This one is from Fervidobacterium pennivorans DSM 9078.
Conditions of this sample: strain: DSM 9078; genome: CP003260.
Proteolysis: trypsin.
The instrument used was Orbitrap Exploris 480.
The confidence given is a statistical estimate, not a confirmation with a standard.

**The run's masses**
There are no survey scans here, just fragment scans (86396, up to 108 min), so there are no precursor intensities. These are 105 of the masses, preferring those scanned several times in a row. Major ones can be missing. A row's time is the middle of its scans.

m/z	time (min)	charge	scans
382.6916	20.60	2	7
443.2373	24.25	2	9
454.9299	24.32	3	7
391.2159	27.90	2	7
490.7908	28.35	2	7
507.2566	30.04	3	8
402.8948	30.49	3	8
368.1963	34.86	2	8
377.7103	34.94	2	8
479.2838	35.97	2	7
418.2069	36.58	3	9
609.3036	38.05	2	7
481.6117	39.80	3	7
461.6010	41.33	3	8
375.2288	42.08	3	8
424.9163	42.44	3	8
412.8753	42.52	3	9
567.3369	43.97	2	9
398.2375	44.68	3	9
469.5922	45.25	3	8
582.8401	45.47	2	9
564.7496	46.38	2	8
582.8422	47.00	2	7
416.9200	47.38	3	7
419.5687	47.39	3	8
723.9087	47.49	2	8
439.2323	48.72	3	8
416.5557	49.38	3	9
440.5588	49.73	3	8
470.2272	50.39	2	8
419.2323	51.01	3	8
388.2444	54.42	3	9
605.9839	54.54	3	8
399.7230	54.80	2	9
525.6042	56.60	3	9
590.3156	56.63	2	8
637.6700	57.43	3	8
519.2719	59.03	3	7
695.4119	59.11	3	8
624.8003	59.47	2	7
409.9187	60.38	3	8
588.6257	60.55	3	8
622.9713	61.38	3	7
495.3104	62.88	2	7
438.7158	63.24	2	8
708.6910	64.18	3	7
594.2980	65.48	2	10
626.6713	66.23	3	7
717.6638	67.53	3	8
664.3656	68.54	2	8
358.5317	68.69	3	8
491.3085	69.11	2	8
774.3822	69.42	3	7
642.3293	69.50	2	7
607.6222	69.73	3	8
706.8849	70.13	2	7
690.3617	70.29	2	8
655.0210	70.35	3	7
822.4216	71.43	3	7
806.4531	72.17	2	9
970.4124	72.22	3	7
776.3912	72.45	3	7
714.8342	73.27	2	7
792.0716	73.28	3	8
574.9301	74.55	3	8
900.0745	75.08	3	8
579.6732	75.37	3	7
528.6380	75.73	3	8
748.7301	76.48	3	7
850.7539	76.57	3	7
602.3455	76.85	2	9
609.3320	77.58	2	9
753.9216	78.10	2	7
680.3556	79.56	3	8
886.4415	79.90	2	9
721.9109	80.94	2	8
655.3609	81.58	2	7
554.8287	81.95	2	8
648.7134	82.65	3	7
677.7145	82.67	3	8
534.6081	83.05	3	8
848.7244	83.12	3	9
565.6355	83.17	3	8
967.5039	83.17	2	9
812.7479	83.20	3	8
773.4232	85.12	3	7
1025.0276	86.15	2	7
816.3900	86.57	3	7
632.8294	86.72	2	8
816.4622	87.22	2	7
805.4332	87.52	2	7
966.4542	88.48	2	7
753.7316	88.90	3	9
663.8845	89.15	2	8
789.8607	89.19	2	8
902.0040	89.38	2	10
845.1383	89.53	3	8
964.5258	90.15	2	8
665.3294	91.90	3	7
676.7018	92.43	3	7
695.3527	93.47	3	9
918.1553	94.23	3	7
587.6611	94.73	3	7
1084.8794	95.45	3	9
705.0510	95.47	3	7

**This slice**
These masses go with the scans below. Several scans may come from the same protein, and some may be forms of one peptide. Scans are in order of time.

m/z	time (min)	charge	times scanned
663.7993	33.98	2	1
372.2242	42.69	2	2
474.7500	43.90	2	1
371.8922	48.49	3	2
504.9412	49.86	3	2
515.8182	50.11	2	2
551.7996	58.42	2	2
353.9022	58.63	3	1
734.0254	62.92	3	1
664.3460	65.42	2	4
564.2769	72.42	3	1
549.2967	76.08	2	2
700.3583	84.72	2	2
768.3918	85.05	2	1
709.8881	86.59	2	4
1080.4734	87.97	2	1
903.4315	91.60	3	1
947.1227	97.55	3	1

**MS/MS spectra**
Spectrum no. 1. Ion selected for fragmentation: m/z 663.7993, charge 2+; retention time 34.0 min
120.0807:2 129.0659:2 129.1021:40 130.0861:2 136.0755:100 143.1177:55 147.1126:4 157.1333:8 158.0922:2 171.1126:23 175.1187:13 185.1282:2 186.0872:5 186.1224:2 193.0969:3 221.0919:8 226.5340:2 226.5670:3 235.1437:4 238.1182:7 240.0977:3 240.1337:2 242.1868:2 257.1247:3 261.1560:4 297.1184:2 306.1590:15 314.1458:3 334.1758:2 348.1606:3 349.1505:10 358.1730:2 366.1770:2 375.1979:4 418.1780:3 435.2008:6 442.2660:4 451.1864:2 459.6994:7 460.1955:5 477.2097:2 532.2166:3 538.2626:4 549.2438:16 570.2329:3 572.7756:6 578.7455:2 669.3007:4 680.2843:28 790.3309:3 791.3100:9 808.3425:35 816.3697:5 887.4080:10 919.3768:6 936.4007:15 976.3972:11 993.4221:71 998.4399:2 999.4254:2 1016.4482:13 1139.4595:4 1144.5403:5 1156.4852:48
Assignments: no ion series assigned
Possible peptides: not identified

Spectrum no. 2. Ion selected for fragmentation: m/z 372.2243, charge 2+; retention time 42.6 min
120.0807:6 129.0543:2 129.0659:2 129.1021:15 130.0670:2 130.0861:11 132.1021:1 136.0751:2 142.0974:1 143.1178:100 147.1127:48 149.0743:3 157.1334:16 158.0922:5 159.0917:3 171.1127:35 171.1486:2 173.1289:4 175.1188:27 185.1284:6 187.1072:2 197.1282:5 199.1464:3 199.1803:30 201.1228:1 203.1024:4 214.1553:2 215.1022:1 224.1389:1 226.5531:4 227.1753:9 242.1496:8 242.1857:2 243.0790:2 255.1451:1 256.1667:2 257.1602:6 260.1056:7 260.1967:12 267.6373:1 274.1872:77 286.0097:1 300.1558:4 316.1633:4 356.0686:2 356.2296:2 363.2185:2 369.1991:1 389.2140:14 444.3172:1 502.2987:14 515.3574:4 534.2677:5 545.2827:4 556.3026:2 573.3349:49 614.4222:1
Assignments: a2 = 143.1178, internal LA-CO = 157.1334, y1-NH3 = 158.0922, b2 = 171.1127, y1 = 175.1188, internal LA = 185.1284, internal DV-CO = 187.1072, a3 = 214.1553, internal DV = 215.1022, b3-H2O = 224.1389, b3 = 242.1496, y2-NH3 = 257.1602, y2 = 274.1872, internal ALD = 300.1558, p-H2O^2+ = 363.2185, y3 = 389.2140, y4 = 502.2987, y5-NH3 = 556.3026, y5 = 573.3349
Possible peptides:
1) GLALDVR [0.85]
Protein: DNA-directed RNA polymerase subunit beta (rpoB, H9UF09)

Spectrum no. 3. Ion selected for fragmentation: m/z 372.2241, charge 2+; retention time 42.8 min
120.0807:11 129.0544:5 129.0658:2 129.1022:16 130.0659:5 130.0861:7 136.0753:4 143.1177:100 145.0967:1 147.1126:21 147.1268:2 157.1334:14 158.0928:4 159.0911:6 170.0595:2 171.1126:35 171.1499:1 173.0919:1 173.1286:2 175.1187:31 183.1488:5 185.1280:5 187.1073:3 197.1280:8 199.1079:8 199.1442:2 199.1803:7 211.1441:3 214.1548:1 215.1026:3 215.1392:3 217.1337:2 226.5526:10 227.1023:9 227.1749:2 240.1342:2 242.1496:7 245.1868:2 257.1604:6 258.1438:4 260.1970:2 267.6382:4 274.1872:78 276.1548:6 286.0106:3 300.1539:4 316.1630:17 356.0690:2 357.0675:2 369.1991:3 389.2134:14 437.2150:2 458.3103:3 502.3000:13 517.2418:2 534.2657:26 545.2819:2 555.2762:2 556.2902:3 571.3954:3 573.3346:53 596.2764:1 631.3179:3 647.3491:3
The same precursor as scan 2 and at about the same time. The peaks in common include scan 2's b2, b3, y1, y2, y3, y4 and y5.
Assignments: a2 = 143.1177, internal LA-CO = 157.1334, y1-NH3 = 158.0928, b2 = 171.1126, y1 = 175.1187, internal LA = 185.1280, internal DV-CO = 187.1073, a3 = 214.1548, internal DV = 215.1026, b3 = 242.1496, y2-NH3 = 257.1604, y2 = 274.1872, internal ALD = 300.1539, y3 = 389.2134, y4 = 502.3000, y5 = 573.3346
Possible peptides:
1) GLALDVR [0.70]
Protein: DNA-directed RNA polymerase subunit beta (rpoB, H9UF09), if the peptide is right

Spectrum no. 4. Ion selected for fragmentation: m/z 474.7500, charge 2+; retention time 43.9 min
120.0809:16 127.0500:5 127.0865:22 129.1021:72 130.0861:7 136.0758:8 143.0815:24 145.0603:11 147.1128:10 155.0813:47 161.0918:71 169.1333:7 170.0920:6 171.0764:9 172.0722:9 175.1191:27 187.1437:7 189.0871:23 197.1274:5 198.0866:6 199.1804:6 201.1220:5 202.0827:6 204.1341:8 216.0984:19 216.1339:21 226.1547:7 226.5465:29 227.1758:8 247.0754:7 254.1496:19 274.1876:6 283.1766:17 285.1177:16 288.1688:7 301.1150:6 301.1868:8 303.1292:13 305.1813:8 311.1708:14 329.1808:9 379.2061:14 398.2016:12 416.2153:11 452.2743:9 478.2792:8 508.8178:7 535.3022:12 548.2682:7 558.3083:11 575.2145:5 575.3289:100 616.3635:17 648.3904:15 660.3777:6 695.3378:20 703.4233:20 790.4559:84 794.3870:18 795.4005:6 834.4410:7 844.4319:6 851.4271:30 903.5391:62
Assignments: imm F = 120.0809, b2 = 172.0722, y1 = 175.1191, y2 = 274.1876, b3 = 301.1150, y4 = 535.3022, y5 = 648.3904, y7 = 834.4410
Possible peptides:
1) NGELNFVR [0.90]
Protein: ABC-type transport system involved in Fe-S cluster assembly, permease component (Ferpe_1681, H9UDZ6)
Probable co-eluting peptide: TSGGTILSKPVGFR (3+, m/z 473.94): b2 = 189.0871, b4 = 303.1292, y4 = 478.2792, y5 = 575.3289, y6 = 703.4233, y7 = 790.4559, y8 = 903.5391

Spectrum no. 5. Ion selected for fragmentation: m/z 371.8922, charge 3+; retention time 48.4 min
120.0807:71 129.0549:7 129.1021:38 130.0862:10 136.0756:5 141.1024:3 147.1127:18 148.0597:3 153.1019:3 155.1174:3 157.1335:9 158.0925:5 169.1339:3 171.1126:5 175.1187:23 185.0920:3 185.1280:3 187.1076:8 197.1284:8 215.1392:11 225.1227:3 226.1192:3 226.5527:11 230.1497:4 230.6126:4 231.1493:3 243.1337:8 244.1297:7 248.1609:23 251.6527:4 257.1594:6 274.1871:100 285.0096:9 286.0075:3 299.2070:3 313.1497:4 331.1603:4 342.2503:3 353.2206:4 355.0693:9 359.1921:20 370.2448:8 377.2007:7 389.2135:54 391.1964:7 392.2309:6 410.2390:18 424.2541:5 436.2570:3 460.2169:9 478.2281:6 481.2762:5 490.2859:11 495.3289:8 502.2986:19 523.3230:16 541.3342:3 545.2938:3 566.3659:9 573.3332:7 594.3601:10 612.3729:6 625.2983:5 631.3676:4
Relative to scan 2, the neutral mass is about 370.22 Da heavier. Shared peaks include scan 2's y1, y2, y3, y4 and y5. Moved by the same mass: scan 2's b2 to 541.3342 (b5 here), b3 to 612.3729 (b6 here).
Assignments: internal LA-CO = 157.1335, y1-NH3 = 158.0925, internal GL = 171.1126, y1 = 175.1187, internal LA = 185.1280, a2 = 215.1392, b2-H2O = 225.1227, b2 = 243.1337, y4^2+ = 251.6527, y2-NH3 = 257.1594, y2 = 274.1871, internal LKG = 299.2070, b3-H2O = 353.2206, internal KGLA = 370.2448, y3 = 389.2135, b4-H2O = 410.2390, y4 = 502.2986, b5-H2O = 523.3230, b5 = 541.3342, y5 = 573.3332, b6-H2O = 594.3601, b6 = 612.3729
Possible peptides:
1) ELKGLALDVR [0.99]
Protein: DNA-directed RNA polymerase subunit beta (rpoB, H9UF09)
Probable co-eluting peptide: KDFSFLETK (3+, m/z 372.20): y1 = 147.1127, b2 = 244.1297, y2 = 248.1609, y3 = 377.2007, b3 = 391.1964, b4 = 478.2281, y4 = 490.2859, b5 = 625.2983

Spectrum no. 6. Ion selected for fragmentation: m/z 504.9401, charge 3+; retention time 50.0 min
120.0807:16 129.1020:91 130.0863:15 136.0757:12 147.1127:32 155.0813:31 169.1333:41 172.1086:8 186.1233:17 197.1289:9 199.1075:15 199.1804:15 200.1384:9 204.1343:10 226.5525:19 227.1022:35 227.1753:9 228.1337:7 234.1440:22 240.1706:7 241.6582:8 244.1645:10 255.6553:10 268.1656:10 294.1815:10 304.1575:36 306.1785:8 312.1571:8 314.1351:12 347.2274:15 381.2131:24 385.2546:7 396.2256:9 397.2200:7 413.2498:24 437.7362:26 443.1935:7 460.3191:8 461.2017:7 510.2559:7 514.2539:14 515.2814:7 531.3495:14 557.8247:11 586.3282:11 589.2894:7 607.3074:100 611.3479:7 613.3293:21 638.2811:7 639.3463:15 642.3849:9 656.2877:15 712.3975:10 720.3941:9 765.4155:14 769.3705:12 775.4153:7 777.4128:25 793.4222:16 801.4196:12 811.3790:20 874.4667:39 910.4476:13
Assignments: imm F = 120.0807, y1-H2O = 129.1020, y1-NH3 = 130.0863, y1 = 147.1127, internal PG = 155.0813, b2 = 186.1233, internal PE-CO = 199.1075, internal NL-CO = 200.1384, internal PE = 227.1022, internal NL = 228.1337, b5^2+ = 255.6553, internal PGL = 268.1656, y2 = 294.1815, y5^2+ = 304.1575, internal PES = 314.1351, y3 = 381.2131, a4 = 385.2546, b4-NH3 = 396.2256, b4 = 413.2498, y8^2+ = 437.7362, internal PESF = 461.2017, y4 = 510.2559, y5 = 607.3074, a6 = 611.3479, b6 = 639.3463, y6 = 720.3941, b8-H2O = 775.4153, y7 = 777.4128, b8 = 793.4222, y8 = 874.4667
Possible peptides:
1) GKNLPEPGLPESFK [0.99]
Protein: DNA-directed RNA polymerase subunit beta (rpoB, H9UF09)

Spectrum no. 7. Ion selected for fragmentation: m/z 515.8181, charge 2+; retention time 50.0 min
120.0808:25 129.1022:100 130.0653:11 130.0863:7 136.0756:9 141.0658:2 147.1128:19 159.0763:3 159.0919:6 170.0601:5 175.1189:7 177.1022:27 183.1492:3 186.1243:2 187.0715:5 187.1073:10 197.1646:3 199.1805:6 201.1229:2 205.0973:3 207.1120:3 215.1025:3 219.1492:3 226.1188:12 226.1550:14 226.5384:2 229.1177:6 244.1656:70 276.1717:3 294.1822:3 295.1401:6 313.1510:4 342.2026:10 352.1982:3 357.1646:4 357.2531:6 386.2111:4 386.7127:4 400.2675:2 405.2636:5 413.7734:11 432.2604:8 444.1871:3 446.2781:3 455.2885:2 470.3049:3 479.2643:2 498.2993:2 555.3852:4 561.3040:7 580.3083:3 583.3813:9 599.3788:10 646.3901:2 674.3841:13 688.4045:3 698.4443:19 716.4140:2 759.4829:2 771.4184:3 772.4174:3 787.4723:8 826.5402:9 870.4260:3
Assignments: imm F = 120.0808, y1-H2O = 129.1022, y1-NH3 = 130.0863, y1 = 147.1128, a2 = 177.1022, internal VE-CO = 201.1229, b2 = 205.0973, y2-H2O = 226.1550, internal VE = 229.1177, y2 = 244.1656, internal FK = 276.1717, internal VEI = 342.2026, y3 = 357.2531, y7-NH3^2+ = 405.2636, y7^2+ = 413.7734, b4 = 432.2604, internal VEIL = 455.2885, b5 = 561.3040, y5 = 599.3788, a6 = 646.3901, b6 = 674.3841, y6 = 698.4443, b7 = 787.4723, y7 = 826.5402
Possible peptides:
1) GFKVEILPK [0.99]
Protein: Uncharacterized protein (Ferpe_1044, H9UCA8)

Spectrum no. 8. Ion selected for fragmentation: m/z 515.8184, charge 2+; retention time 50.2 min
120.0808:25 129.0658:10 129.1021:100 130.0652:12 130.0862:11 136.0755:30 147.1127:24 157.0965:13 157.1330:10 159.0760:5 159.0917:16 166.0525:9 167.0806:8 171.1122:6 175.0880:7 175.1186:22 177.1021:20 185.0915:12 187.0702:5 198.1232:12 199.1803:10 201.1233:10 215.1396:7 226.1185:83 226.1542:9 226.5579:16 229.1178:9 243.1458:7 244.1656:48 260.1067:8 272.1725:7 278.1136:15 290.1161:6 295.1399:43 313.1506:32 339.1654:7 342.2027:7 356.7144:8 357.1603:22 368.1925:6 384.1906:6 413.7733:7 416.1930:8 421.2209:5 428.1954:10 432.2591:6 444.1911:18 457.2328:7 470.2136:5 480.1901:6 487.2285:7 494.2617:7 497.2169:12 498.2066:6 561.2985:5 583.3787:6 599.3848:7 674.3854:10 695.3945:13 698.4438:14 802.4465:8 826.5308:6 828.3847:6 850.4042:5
The same precursor as scan 7 and at about the same time. Shared peaks include scan 7's b4, b5, b6, y1, y2, y6, y7 and y7^2+.
Assignments: imm F = 120.0808, y1-H2O = 129.1021, y1-NH3 = 130.0862, y1 = 147.1127, a2 = 177.1021, y2-H2O = 226.1542, y2 = 244.1656, internal VEI = 342.2027, y7^2+ = 413.7733, b4 = 432.2591, b5 = 561.2985, b6 = 674.3854, y6 = 698.4438, y7 = 826.5308
Possible peptides:
1) GFKVEILPK [0.99]
Protein: Uncharacterized protein (Ferpe_1044, H9UCA8)

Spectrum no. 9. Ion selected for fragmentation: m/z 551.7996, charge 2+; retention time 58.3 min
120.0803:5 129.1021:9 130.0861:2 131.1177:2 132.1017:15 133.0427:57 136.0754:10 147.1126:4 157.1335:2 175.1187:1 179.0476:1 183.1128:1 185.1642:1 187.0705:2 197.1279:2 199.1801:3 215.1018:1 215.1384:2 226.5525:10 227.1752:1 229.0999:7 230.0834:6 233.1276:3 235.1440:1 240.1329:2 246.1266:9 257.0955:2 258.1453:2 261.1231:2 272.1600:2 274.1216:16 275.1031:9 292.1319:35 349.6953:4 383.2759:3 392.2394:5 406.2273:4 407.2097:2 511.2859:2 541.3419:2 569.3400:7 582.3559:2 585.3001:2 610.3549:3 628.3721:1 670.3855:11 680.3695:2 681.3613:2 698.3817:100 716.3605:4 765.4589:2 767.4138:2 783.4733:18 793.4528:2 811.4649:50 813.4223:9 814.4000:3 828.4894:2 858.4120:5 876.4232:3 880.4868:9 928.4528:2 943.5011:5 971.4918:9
Assignments: y1 = 132.1017, imm C(cam) = 133.0427, internal GE = 187.0705, a2 = 199.1801, b2 = 227.1752, y2-H2O = 274.1216, y2 = 292.1319, b6^2+ = 349.6953, b3 = 383.2759, a5 = 541.3419, b5 = 569.3400, a6 = 670.3855, b6-H2O = 680.3695, b6-NH3 = 681.3613, b6 = 698.3817, a7 = 783.4733, b7-H2O = 793.4528, b7 = 811.4649, y7-H2O = 858.4120, y7 = 876.4232, a8 = 943.5011, b8 = 971.4918
Possible peptides:
1) LIRGEEIC(cam)L [0.99]
Protein: Uncharacterized protein (Ferpe_1044, H9UCA8)

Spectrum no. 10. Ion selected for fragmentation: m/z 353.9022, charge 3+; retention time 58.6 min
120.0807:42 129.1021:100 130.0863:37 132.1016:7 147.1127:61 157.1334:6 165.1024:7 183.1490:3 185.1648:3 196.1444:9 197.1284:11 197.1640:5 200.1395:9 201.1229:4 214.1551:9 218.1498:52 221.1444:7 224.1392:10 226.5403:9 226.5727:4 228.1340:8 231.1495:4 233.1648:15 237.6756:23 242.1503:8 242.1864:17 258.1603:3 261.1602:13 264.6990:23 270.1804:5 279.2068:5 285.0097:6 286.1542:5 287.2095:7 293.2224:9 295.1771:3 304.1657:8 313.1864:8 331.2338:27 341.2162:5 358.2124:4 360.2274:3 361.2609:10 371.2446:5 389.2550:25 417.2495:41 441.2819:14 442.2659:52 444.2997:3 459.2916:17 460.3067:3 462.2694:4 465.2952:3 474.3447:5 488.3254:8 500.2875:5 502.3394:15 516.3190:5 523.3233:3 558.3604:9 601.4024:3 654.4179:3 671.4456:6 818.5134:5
Assignments: imm F = 120.0807, y1-H2O = 129.1021, y1-NH3 = 130.0863, y1 = 147.1127, y2-H2O = 200.1395, y2-NH3 = 201.1229, internal QL-CO = 214.1551, y2 = 218.1498, internal VQ = 228.1340, internal FL-CO = 233.1648, internal QL = 242.1503, b2 = 242.1864, internal FL = 261.1602, internal QLA = 313.1864, y3 = 331.2338, internal LVQ = 341.2162, internal FLV = 360.2274, a3 = 361.2609, b3-H2O = 371.2446, b3 = 389.2550, y4-H2O = 441.2819, y4-NH3 = 442.2659, y4 = 459.2916, y8-NH3^2+ = 465.2952, a4 = 474.3447, internal KFLV = 488.3254, b4 = 502.3394, y5 = 558.3604, b5 = 601.4024, y6-NH3 = 654.4179, y6 = 671.4456, y7 = 818.5134
Possible peptides:
1) LKFLVQLAK [0.99]
Protein: Uncharacterized protein (Ferpe_1044, H9UCA8)

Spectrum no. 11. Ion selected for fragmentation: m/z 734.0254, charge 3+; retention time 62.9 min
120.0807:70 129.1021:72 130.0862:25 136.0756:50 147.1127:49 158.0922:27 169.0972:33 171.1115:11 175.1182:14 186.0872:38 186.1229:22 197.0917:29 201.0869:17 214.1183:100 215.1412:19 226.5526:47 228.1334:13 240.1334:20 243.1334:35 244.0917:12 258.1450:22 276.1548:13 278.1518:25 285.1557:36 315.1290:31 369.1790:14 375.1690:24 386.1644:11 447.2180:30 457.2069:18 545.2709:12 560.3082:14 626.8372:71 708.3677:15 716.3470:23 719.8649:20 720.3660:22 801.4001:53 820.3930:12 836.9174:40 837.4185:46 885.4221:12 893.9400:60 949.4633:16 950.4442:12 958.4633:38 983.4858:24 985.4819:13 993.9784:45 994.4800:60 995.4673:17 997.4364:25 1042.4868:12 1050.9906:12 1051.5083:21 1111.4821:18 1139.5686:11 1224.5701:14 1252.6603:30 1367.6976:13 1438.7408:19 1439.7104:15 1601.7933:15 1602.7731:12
Assignments: y1-H2O = 129.1021, y1-NH3 = 130.0862, imm Y = 136.0756, y1 = 147.1127, internal NA-CO = 158.0922, internal LG = 171.1115, internal NA = 186.0872, a2 = 186.1229, b2-NH3 = 197.0917, internal AE = 201.0869, b2 = 214.1183, internal EN = 244.0917, y2-H2O = 258.1450, y2 = 276.1548, b3 = 285.1557, internal NAE = 315.1290, internal AENA = 386.1644, y4 = 447.2180, y5 = 560.3082, y10^2+ = 626.8372, y12^2+ = 719.8649, y12^2+ 13C = 720.3660, y13^2+ = 801.4001, y14^2+ = 836.9174, y14^2+ 13C = 837.4185, y15-NH3^2+ = 885.4221, y15^2+ = 893.9400, y16-H2O^2+ = 949.4633, y16^2+ = 958.4633, y8 = 983.4858, y17^2+ = 993.9784, y17^2+ 13C = 994.4800, y18-NH3^2+ = 1042.4868, y18^2+ = 1050.9906, y10 = 1252.6603, y11 = 1367.6976, y12 = 1438.7408, y13 = 1601.7933
Possible peptides:
1) VNAENAYADIRPYYLGNEK [0.99]
Protein: ABC-type transport system involved in Fe-S cluster assembly, permease component (Ferpe_1681, H9UDZ6)

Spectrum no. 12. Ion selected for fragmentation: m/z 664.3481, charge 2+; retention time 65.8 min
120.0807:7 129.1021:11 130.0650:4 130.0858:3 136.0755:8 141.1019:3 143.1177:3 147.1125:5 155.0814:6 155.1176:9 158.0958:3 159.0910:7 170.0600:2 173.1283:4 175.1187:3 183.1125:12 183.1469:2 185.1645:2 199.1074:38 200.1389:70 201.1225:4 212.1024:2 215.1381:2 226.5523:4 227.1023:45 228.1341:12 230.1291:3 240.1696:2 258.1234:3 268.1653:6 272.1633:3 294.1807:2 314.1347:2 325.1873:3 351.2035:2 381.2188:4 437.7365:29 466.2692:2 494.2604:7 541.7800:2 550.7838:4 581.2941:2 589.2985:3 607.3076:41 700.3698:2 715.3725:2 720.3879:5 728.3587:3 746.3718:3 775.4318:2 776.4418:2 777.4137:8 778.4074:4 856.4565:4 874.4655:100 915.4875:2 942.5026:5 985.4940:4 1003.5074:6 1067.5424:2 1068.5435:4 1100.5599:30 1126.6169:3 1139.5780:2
Against scan 6, this peptide measures about 185.12 Da lighter. Shared peaks include scan 6's y1, y2, y5, y6, y7, y8 and y8^2+. Moved by the same mass: scan 6's b4 to 228.1341 (b2 here).
Assignments: imm F = 120.0807, y1-H2O = 129.1021, y1-NH3 = 130.0858, y1 = 147.1125, internal PG = 155.0814, internal PE-CO = 199.1074, a2 = 200.1389, internal PE = 227.1023, b2 = 228.1341, internal PGL = 268.1653, y2 = 294.1807, internal PES = 314.1347, b3 = 325.1873, y8^2+ = 437.7365, internal PEPGL = 494.2604, y10-H2O^2+ = 541.7800, y10^2+ = 550.7838, internal PGLPES = 581.2941, y5-H2O = 589.2985, y5 = 607.3076, y6 = 720.3879, y7 = 777.4137, y8-H2O = 856.4565, y8 = 874.4655, y9-H2O = 985.4940, y9 = 1003.5074, y10 = 1100.5599
Possible peptides:
1) NLPEPGLPESFK [0.99]
Protein: DNA-directed RNA polymerase subunit beta (rpoB, H9UF09)

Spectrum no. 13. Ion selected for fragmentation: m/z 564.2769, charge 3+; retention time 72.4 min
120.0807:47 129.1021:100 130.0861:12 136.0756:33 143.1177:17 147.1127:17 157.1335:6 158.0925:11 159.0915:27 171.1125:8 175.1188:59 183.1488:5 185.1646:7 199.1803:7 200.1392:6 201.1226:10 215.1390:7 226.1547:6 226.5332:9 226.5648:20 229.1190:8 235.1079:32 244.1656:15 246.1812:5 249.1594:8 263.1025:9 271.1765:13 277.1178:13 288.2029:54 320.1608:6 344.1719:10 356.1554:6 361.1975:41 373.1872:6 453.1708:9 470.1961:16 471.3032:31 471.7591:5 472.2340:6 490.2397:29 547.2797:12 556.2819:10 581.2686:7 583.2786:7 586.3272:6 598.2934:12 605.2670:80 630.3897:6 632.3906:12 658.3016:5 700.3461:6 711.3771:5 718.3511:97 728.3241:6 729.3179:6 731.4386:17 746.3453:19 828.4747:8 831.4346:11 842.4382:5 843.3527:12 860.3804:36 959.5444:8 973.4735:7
Assignments: imm F = 120.0807, y1-NH3 = 158.0925, imm W = 159.0915, y1 = 175.1188, internal LD-CO = 201.1226, internal KP = 226.1547, internal LD = 229.1190, a2 = 235.1079, b2 = 263.1025, y2-NH3 = 344.1719, internal PSGN = 356.1554, y2 = 361.1975, b3-H2O = 373.1872, internal PSGNN = 470.1961, y3-H2O = 472.2340, y3 = 490.2397, internal PSGNNL = 583.2786, y4 = 605.2670, y5-H2O = 700.3461, y5 = 718.3511, b7-NH3 = 729.3179, b7 = 746.3453, y6 = 831.4346, b8 = 860.3804, b9 = 973.4735
Possible peptides:
1) DFKPSGNNLLDEWR [0.99]
Protein: ABC-type transport system involved in Fe-S cluster assembly, permease component (Ferpe_1681, H9UDZ6)

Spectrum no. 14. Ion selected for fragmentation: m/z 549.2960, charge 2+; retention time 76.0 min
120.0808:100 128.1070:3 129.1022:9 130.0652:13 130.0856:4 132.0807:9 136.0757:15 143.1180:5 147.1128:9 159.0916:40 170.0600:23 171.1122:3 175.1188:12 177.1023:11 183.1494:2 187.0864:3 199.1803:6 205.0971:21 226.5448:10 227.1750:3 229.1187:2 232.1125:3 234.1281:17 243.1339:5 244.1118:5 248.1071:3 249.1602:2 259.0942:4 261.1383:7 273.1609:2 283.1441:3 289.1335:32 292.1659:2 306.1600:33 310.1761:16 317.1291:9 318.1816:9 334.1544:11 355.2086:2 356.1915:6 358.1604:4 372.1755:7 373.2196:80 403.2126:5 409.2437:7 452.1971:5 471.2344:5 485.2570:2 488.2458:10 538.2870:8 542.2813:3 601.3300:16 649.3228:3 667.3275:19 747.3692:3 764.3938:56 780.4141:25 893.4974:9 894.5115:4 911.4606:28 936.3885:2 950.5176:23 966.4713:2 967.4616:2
Assignments: imm F = 120.0808, y1-H2O = 129.1022, y1-NH3 = 130.0856, imm Y = 136.0757, y1 = 147.1128, a2 = 177.1023, b2-H2O = 187.0864, b2 = 205.0971, y2-H2O = 292.1659, y2 = 310.1761, b3 = 318.1816, internal EEV = 358.1604, internal LEE = 372.1755, y3 = 409.2437, internal LLEE = 485.2570, y4 = 538.2870, y5-H2O = 649.3228, y5 = 667.3275, y6 = 780.4141, y7 = 893.4974, y8 = 950.5176
Possible peptides:
1) FGLLEEVYK [0.99]
Protein: Uncharacterized protein (Ferpe_1044, H9UCA8)
Probable co-eluting peptide: WFYIDPTR (2+, m/z 549.27): y1 = 175.1188, b2 = 334.1544, y3 = 373.2196, y4 = 488.2458, y5 = 601.3300, y6 = 764.3938, y7 = 911.4606

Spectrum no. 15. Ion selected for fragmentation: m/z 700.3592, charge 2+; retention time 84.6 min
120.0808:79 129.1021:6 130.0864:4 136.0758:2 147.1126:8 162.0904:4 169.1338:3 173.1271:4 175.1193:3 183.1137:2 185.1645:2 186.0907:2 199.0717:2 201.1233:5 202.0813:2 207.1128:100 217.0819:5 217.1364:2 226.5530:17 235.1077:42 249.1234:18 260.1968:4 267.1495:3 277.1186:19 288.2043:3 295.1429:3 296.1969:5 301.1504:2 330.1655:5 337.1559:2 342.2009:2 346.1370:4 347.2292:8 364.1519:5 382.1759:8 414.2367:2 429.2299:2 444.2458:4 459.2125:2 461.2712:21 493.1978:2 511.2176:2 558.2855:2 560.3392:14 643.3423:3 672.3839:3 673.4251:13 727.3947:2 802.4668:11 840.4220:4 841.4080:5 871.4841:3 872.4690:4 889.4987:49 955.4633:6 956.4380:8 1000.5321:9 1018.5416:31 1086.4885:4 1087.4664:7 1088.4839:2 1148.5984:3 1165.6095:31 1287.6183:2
Assignments: imm F = 120.0808, y1-H2O = 129.1021, y1-NH3 = 130.0864, y1 = 147.1126, internal SL-CO = 173.1271, internal SL-H2O = 183.1137, internal ES-H2O = 199.0717, internal SL = 201.1233, internal NS = 202.0813, a2 = 207.1128, internal ES = 217.0819, b2 = 235.1077, internal FE-CO = 249.1234, y2 = 260.1968, internal FF-CO = 267.1495, internal FE = 277.1186, internal FF = 295.1429, internal VNS = 301.1504, internal SEL = 330.1655, internal ELV = 342.2009, internal FES-H2O = 346.1370, y3 = 347.2292, internal FES = 364.1519, b3 = 382.1759, internal LVNS = 414.2367, y4-NH3 = 444.2458, y4 = 461.2712, b4 = 511.2176, y5 = 560.3392, y6 = 673.4251, y7 = 802.4668, y8-H2O = 871.4841, y8-NH3 = 872.4690, y8 = 889.4987, y9-H2O = 1000.5321, y9 = 1018.5416, y10 = 1165.6095
Possible peptides:
1) SFFESELVNSLK [0.99]
Protein: Uncharacterized protein (Ferpe_1044, H9UCA8)

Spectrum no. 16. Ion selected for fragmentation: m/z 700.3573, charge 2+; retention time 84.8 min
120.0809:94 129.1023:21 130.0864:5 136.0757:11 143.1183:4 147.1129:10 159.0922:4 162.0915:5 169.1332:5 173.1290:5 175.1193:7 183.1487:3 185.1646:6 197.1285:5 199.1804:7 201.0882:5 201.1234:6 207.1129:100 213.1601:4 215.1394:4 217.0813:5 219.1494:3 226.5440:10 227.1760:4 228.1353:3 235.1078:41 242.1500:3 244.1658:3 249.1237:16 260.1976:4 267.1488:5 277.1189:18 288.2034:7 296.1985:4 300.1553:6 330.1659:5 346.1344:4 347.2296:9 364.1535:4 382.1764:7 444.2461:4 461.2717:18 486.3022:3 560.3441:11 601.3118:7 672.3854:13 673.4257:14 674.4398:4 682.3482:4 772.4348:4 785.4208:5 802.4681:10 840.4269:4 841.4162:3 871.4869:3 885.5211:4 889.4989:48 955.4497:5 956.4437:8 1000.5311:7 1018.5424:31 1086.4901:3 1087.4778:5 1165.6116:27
Same precursor as scan 15 and at about the same time. The peaks in common include scan 15's y3, y4, y5, y6, y7, y8, y9 and y10.
Assignments: imm F = 120.0809, y1-H2O = 129.1023, y1-NH3 = 130.0864, y1 = 147.1129, internal SL-CO = 173.1290, internal LV-CO = 185.1646, internal SL = 201.1234, a2 = 207.1129, internal LV = 213.1601, internal ES = 217.0813, b2 = 235.1078, internal FE-CO = 249.1237, y2 = 260.1976, internal FE = 277.1189, internal SEL = 330.1659, y3 = 347.2296, internal FES = 364.1535, b3 = 382.1764, y4-NH3 = 444.2461, y4 = 461.2717, y5 = 560.3441, y6 = 673.4257, y7 = 802.4681, y8-H2O = 871.4869, y8 = 889.4989, y9-H2O = 1000.5311, y9 = 1018.5424, y10 = 1165.6116
Possible peptides:
1) SFFESELVNSLK [0.99]
Protein: Uncharacterized protein (Ferpe_1044, H9UCA8)

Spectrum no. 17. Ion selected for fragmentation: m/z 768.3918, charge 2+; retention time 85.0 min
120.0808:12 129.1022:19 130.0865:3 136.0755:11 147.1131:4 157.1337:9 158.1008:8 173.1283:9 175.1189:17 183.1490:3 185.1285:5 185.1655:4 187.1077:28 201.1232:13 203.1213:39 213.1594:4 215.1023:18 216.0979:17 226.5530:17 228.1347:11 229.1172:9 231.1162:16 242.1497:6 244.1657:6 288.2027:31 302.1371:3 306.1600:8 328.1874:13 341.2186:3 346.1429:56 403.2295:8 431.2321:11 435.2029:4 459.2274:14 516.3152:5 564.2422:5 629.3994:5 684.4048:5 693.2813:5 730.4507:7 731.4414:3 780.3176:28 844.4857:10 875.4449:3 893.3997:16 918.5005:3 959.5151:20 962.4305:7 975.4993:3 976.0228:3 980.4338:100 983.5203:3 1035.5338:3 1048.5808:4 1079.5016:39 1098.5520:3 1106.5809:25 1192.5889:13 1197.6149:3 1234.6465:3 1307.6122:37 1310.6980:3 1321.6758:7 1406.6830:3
Assignments: imm F = 120.0808, y1 = 175.1189, a2 = 187.1077, b2 = 215.1023, y2 = 288.2027, b3 = 302.1371, y3 = 403.2295, y4 = 516.3152, y5 = 629.3994, y6 = 730.4507, y7 = 844.4857, y8 = 959.5151, y9 = 1106.5809, y10 = 1234.6465, y11 = 1321.6758
Possible peptides:
1) DVSQFDNTLIDIR [0.99]
Protein: ABC-type transport system involved in Fe-S cluster assembly, permease component (Ferpe_1681, H9UDZ6)

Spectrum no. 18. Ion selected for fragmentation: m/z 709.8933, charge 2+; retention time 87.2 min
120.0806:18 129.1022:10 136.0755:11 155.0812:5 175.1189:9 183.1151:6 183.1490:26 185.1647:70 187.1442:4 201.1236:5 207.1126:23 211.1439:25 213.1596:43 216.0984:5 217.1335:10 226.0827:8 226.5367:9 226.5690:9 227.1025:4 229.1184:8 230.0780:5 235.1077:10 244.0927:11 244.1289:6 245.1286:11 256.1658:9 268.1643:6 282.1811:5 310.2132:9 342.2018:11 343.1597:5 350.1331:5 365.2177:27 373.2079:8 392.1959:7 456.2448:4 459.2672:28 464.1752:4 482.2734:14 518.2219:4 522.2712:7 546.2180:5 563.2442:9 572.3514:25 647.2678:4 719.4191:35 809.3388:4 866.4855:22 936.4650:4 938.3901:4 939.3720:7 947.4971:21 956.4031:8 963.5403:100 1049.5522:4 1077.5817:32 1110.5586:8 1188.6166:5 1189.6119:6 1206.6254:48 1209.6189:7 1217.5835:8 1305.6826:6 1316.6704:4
Assignments: imm F = 120.0806, y1 = 175.1189, a2 = 185.1647, internal VE-CO = 201.1236, b2 = 213.1596, internal EN-CO = 216.0984, internal PF-CO = 217.1335, internal EN-H2O = 226.0827, internal VE = 229.1184, internal EN = 244.0927, internal PF = 245.1286, b3 = 342.2018, internal VEN = 343.1597, internal PFF = 392.1959, b4 = 456.2448, y4 = 459.2672, y8^2+ = 482.2734, y5 = 572.3514, y6 = 719.4191, y7 = 866.4855, y8 = 963.5403, y9 = 1077.5817, y10-H2O = 1188.6166, y10-H2O 13C = 1189.6119, y10 = 1206.6254, y11 = 1305.6826
Possible peptides:
1) IVENPFFIGNLR [0.99]
Protein: ABC-type transport system involved in Fe-S cluster assembly, permease component (Ferpe_1681, H9UDZ6)

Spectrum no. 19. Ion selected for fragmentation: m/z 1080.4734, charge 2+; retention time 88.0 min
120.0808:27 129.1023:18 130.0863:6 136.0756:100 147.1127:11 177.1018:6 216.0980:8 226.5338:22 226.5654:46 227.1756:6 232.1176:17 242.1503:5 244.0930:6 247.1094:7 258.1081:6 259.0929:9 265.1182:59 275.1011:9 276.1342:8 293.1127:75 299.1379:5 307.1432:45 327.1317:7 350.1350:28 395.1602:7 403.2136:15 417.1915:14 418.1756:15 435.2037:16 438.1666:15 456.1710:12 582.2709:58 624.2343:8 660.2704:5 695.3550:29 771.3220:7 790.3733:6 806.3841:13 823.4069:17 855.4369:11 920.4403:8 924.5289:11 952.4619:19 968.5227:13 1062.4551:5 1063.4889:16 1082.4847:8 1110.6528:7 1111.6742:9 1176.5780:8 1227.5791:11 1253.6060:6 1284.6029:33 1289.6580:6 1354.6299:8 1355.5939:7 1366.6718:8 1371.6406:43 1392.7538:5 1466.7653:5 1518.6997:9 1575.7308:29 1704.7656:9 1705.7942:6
Assignments: imm F = 120.0808, y1-H2O = 129.1023, y1-NH3 = 130.0863, imm Y = 136.0756, y1 = 147.1127, internal QI = 242.1503, internal QE = 258.1081, a2 = 265.1182, b2-H2O = 275.1011, internal FQ = 276.1342, b2 = 293.1127, internal YY-CO = 299.1379, y2 = 307.1432, internal YY = 327.1317, internal YEG = 350.1350, y3-H2O = 417.1915, y3-NH3 = 418.1756, y3 = 435.2037, b3-H2O = 438.1666, b3 = 456.1710, y4 = 582.2709, b5-H2O = 624.2343, y5 = 695.3550, y6-NH3 = 806.3841, y6 = 823.4069, y7 = 952.4619, y8-NH3 = 1063.4889, y9 = 1227.5791, y10 = 1284.6029, y11 = 1371.6406, y12 = 1518.6997, y13 = 1575.7308, y14 = 1704.7656
Possible peptides:
1) EYYEGFSGFQEQIFQC(cam)K [0.99]
Protein: Uncharacterized protein (Ferpe_1044, H9UCA8)

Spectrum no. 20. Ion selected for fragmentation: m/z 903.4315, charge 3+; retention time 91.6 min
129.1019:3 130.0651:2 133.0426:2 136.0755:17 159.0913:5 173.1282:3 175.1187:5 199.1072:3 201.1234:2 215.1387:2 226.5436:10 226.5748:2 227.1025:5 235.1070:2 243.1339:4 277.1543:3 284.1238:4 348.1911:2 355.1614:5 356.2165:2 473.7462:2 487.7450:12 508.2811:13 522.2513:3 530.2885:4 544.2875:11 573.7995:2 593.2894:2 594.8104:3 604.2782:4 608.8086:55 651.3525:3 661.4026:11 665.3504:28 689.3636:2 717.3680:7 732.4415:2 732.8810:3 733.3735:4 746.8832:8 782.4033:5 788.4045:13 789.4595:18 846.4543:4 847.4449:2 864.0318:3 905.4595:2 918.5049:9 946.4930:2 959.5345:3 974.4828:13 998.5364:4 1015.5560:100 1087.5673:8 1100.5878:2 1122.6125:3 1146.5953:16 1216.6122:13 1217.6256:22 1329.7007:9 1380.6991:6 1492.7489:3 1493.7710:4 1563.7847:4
Assignments: y1-H2O = 129.1019, imm C(cam) = 133.0426, imm Y = 136.0755, y11-H2O^2+ = 689.3636, y6 = 733.3735, y7 = 846.4543, y8 = 959.5345, y9 = 1122.6125
Possible peptides:
1) SENTLKC(cam)DYTTC(cam)LYLLENLTEK [0.60]
Protein: Uncharacterized protein (Ferpe_1044, H9UCA8), if the peptide is right

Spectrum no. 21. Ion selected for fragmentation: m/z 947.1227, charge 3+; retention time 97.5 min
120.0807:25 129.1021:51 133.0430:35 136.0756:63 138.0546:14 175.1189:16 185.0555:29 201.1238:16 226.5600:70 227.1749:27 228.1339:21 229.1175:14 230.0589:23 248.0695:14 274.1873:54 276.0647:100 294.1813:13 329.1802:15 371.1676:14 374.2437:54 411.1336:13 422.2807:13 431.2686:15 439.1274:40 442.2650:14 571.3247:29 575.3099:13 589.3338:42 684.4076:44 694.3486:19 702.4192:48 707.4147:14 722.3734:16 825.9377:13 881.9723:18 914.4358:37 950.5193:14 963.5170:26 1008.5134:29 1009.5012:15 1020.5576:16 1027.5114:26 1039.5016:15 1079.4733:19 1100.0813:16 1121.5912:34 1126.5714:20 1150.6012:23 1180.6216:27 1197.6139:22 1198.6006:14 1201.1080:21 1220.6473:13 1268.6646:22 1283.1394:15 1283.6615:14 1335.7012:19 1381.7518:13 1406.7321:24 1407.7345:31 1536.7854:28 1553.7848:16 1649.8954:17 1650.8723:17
Assignments: imm F = 120.0807, y1-H2O = 129.1021, a1 = 133.0430, imm Y = 136.0756, a2 = 248.0695, b2 = 276.0647, y2 = 294.1813, internal NLT = 329.1802, a3 = 411.1336, y3 = 422.2807, b3 = 439.1274, y6 = 707.4147, y15^2+ = 881.9723, y8 = 950.5193, y16^2+ = 963.5170, y18^2+ = 1100.0813, y19^2+ = 1150.6012, y10 = 1180.6216, y20^2+ = 1201.1080, y12 = 1407.7345, y13 = 1536.7854, y14 = 1649.8954
Possible peptides:
1) C(cam)DYTTC(cam)LYLLENLTEKDLGDKFK [0.99]
Protein: Uncharacterized protein (Ferpe_1044, H9UCA8)

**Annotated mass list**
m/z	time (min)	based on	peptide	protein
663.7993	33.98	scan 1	not assigned	-
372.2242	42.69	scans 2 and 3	GLALDVR	rpoB
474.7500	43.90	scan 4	NGELNFVR	ABC-type transport system involved in Fe-S cluster assembly, permease component (H9UDZ6)
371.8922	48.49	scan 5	ELKGLALDVR	rpoB
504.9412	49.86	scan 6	GKNLPEPGLPESFK	rpoB
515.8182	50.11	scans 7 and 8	GFKVEILPK	Uncharacterized protein (H9UCA8)
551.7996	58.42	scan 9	LIRGEEIC(cam)L	Uncharacterized protein (H9UCA8)
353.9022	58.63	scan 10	LKFLVQLAK	Uncharacterized protein (H9UCA8)
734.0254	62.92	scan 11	VNAENAYADIRPYYLGNEK	ABC-type transport system involved in Fe-S cluster assembly, permease component (H9UDZ6)
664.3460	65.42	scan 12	NLPEPGLPESFK	rpoB
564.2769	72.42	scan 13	DFKPSGNNLLDEWR	ABC-type transport system involved in Fe-S cluster assembly, permease component (H9UDZ6)
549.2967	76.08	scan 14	FGLLEEVYK	Uncharacterized protein (H9UCA8)
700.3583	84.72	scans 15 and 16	SFFESELVNSLK	Uncharacterized protein (H9UCA8)
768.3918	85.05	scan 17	DVSQFDNTLIDIR	ABC-type transport system involved in Fe-S cluster assembly, permease component (H9UDZ6)
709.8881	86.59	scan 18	IVENPFFIGNLR	ABC-type transport system involved in Fe-S cluster assembly, permease component (H9UDZ6)
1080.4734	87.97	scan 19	EYYEGFSGFQEQIFQC(cam)K	Uncharacterized protein (H9UCA8)
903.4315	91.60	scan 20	SENTLKC(cam)DYTTC(cam)LYLLENLTEK (uncertain)	Uncharacterized protein (H9UCA8), if the peptide is right
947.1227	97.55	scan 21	C(cam)DYTTC(cam)LYLLENLTEKDLGDKFK	Uncharacterized protein (H9UCA8)

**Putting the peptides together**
- Scans 2, 5, 6 and 12: 4 peptides of DNA-directed RNA polymerase subunit beta (rpoB, H9UF09). These scans cover residues 1141-1154 and 1159-1168 of its 1182 residues. Scan 3 may belong here too.
- Scans 4, 11, 13, 17 and 18: 5 peptides of ABC-type transport system involved in Fe-S cluster assembly, permease component (Ferpe_1681, H9UDZ6). These scans cover residues 36-49, 132-164 and 222-240 of its 380 residues.
- Scans 7, 8, 9, 10, 14, 15, 16, 19 and 21: 7 peptides of Uncharacterized protein (Ferpe_1044, H9UCA8). These scans cover residues 12-37, 53-61, 120-163 and 174-182 of its 182 residues. Scan 20 may belong here too.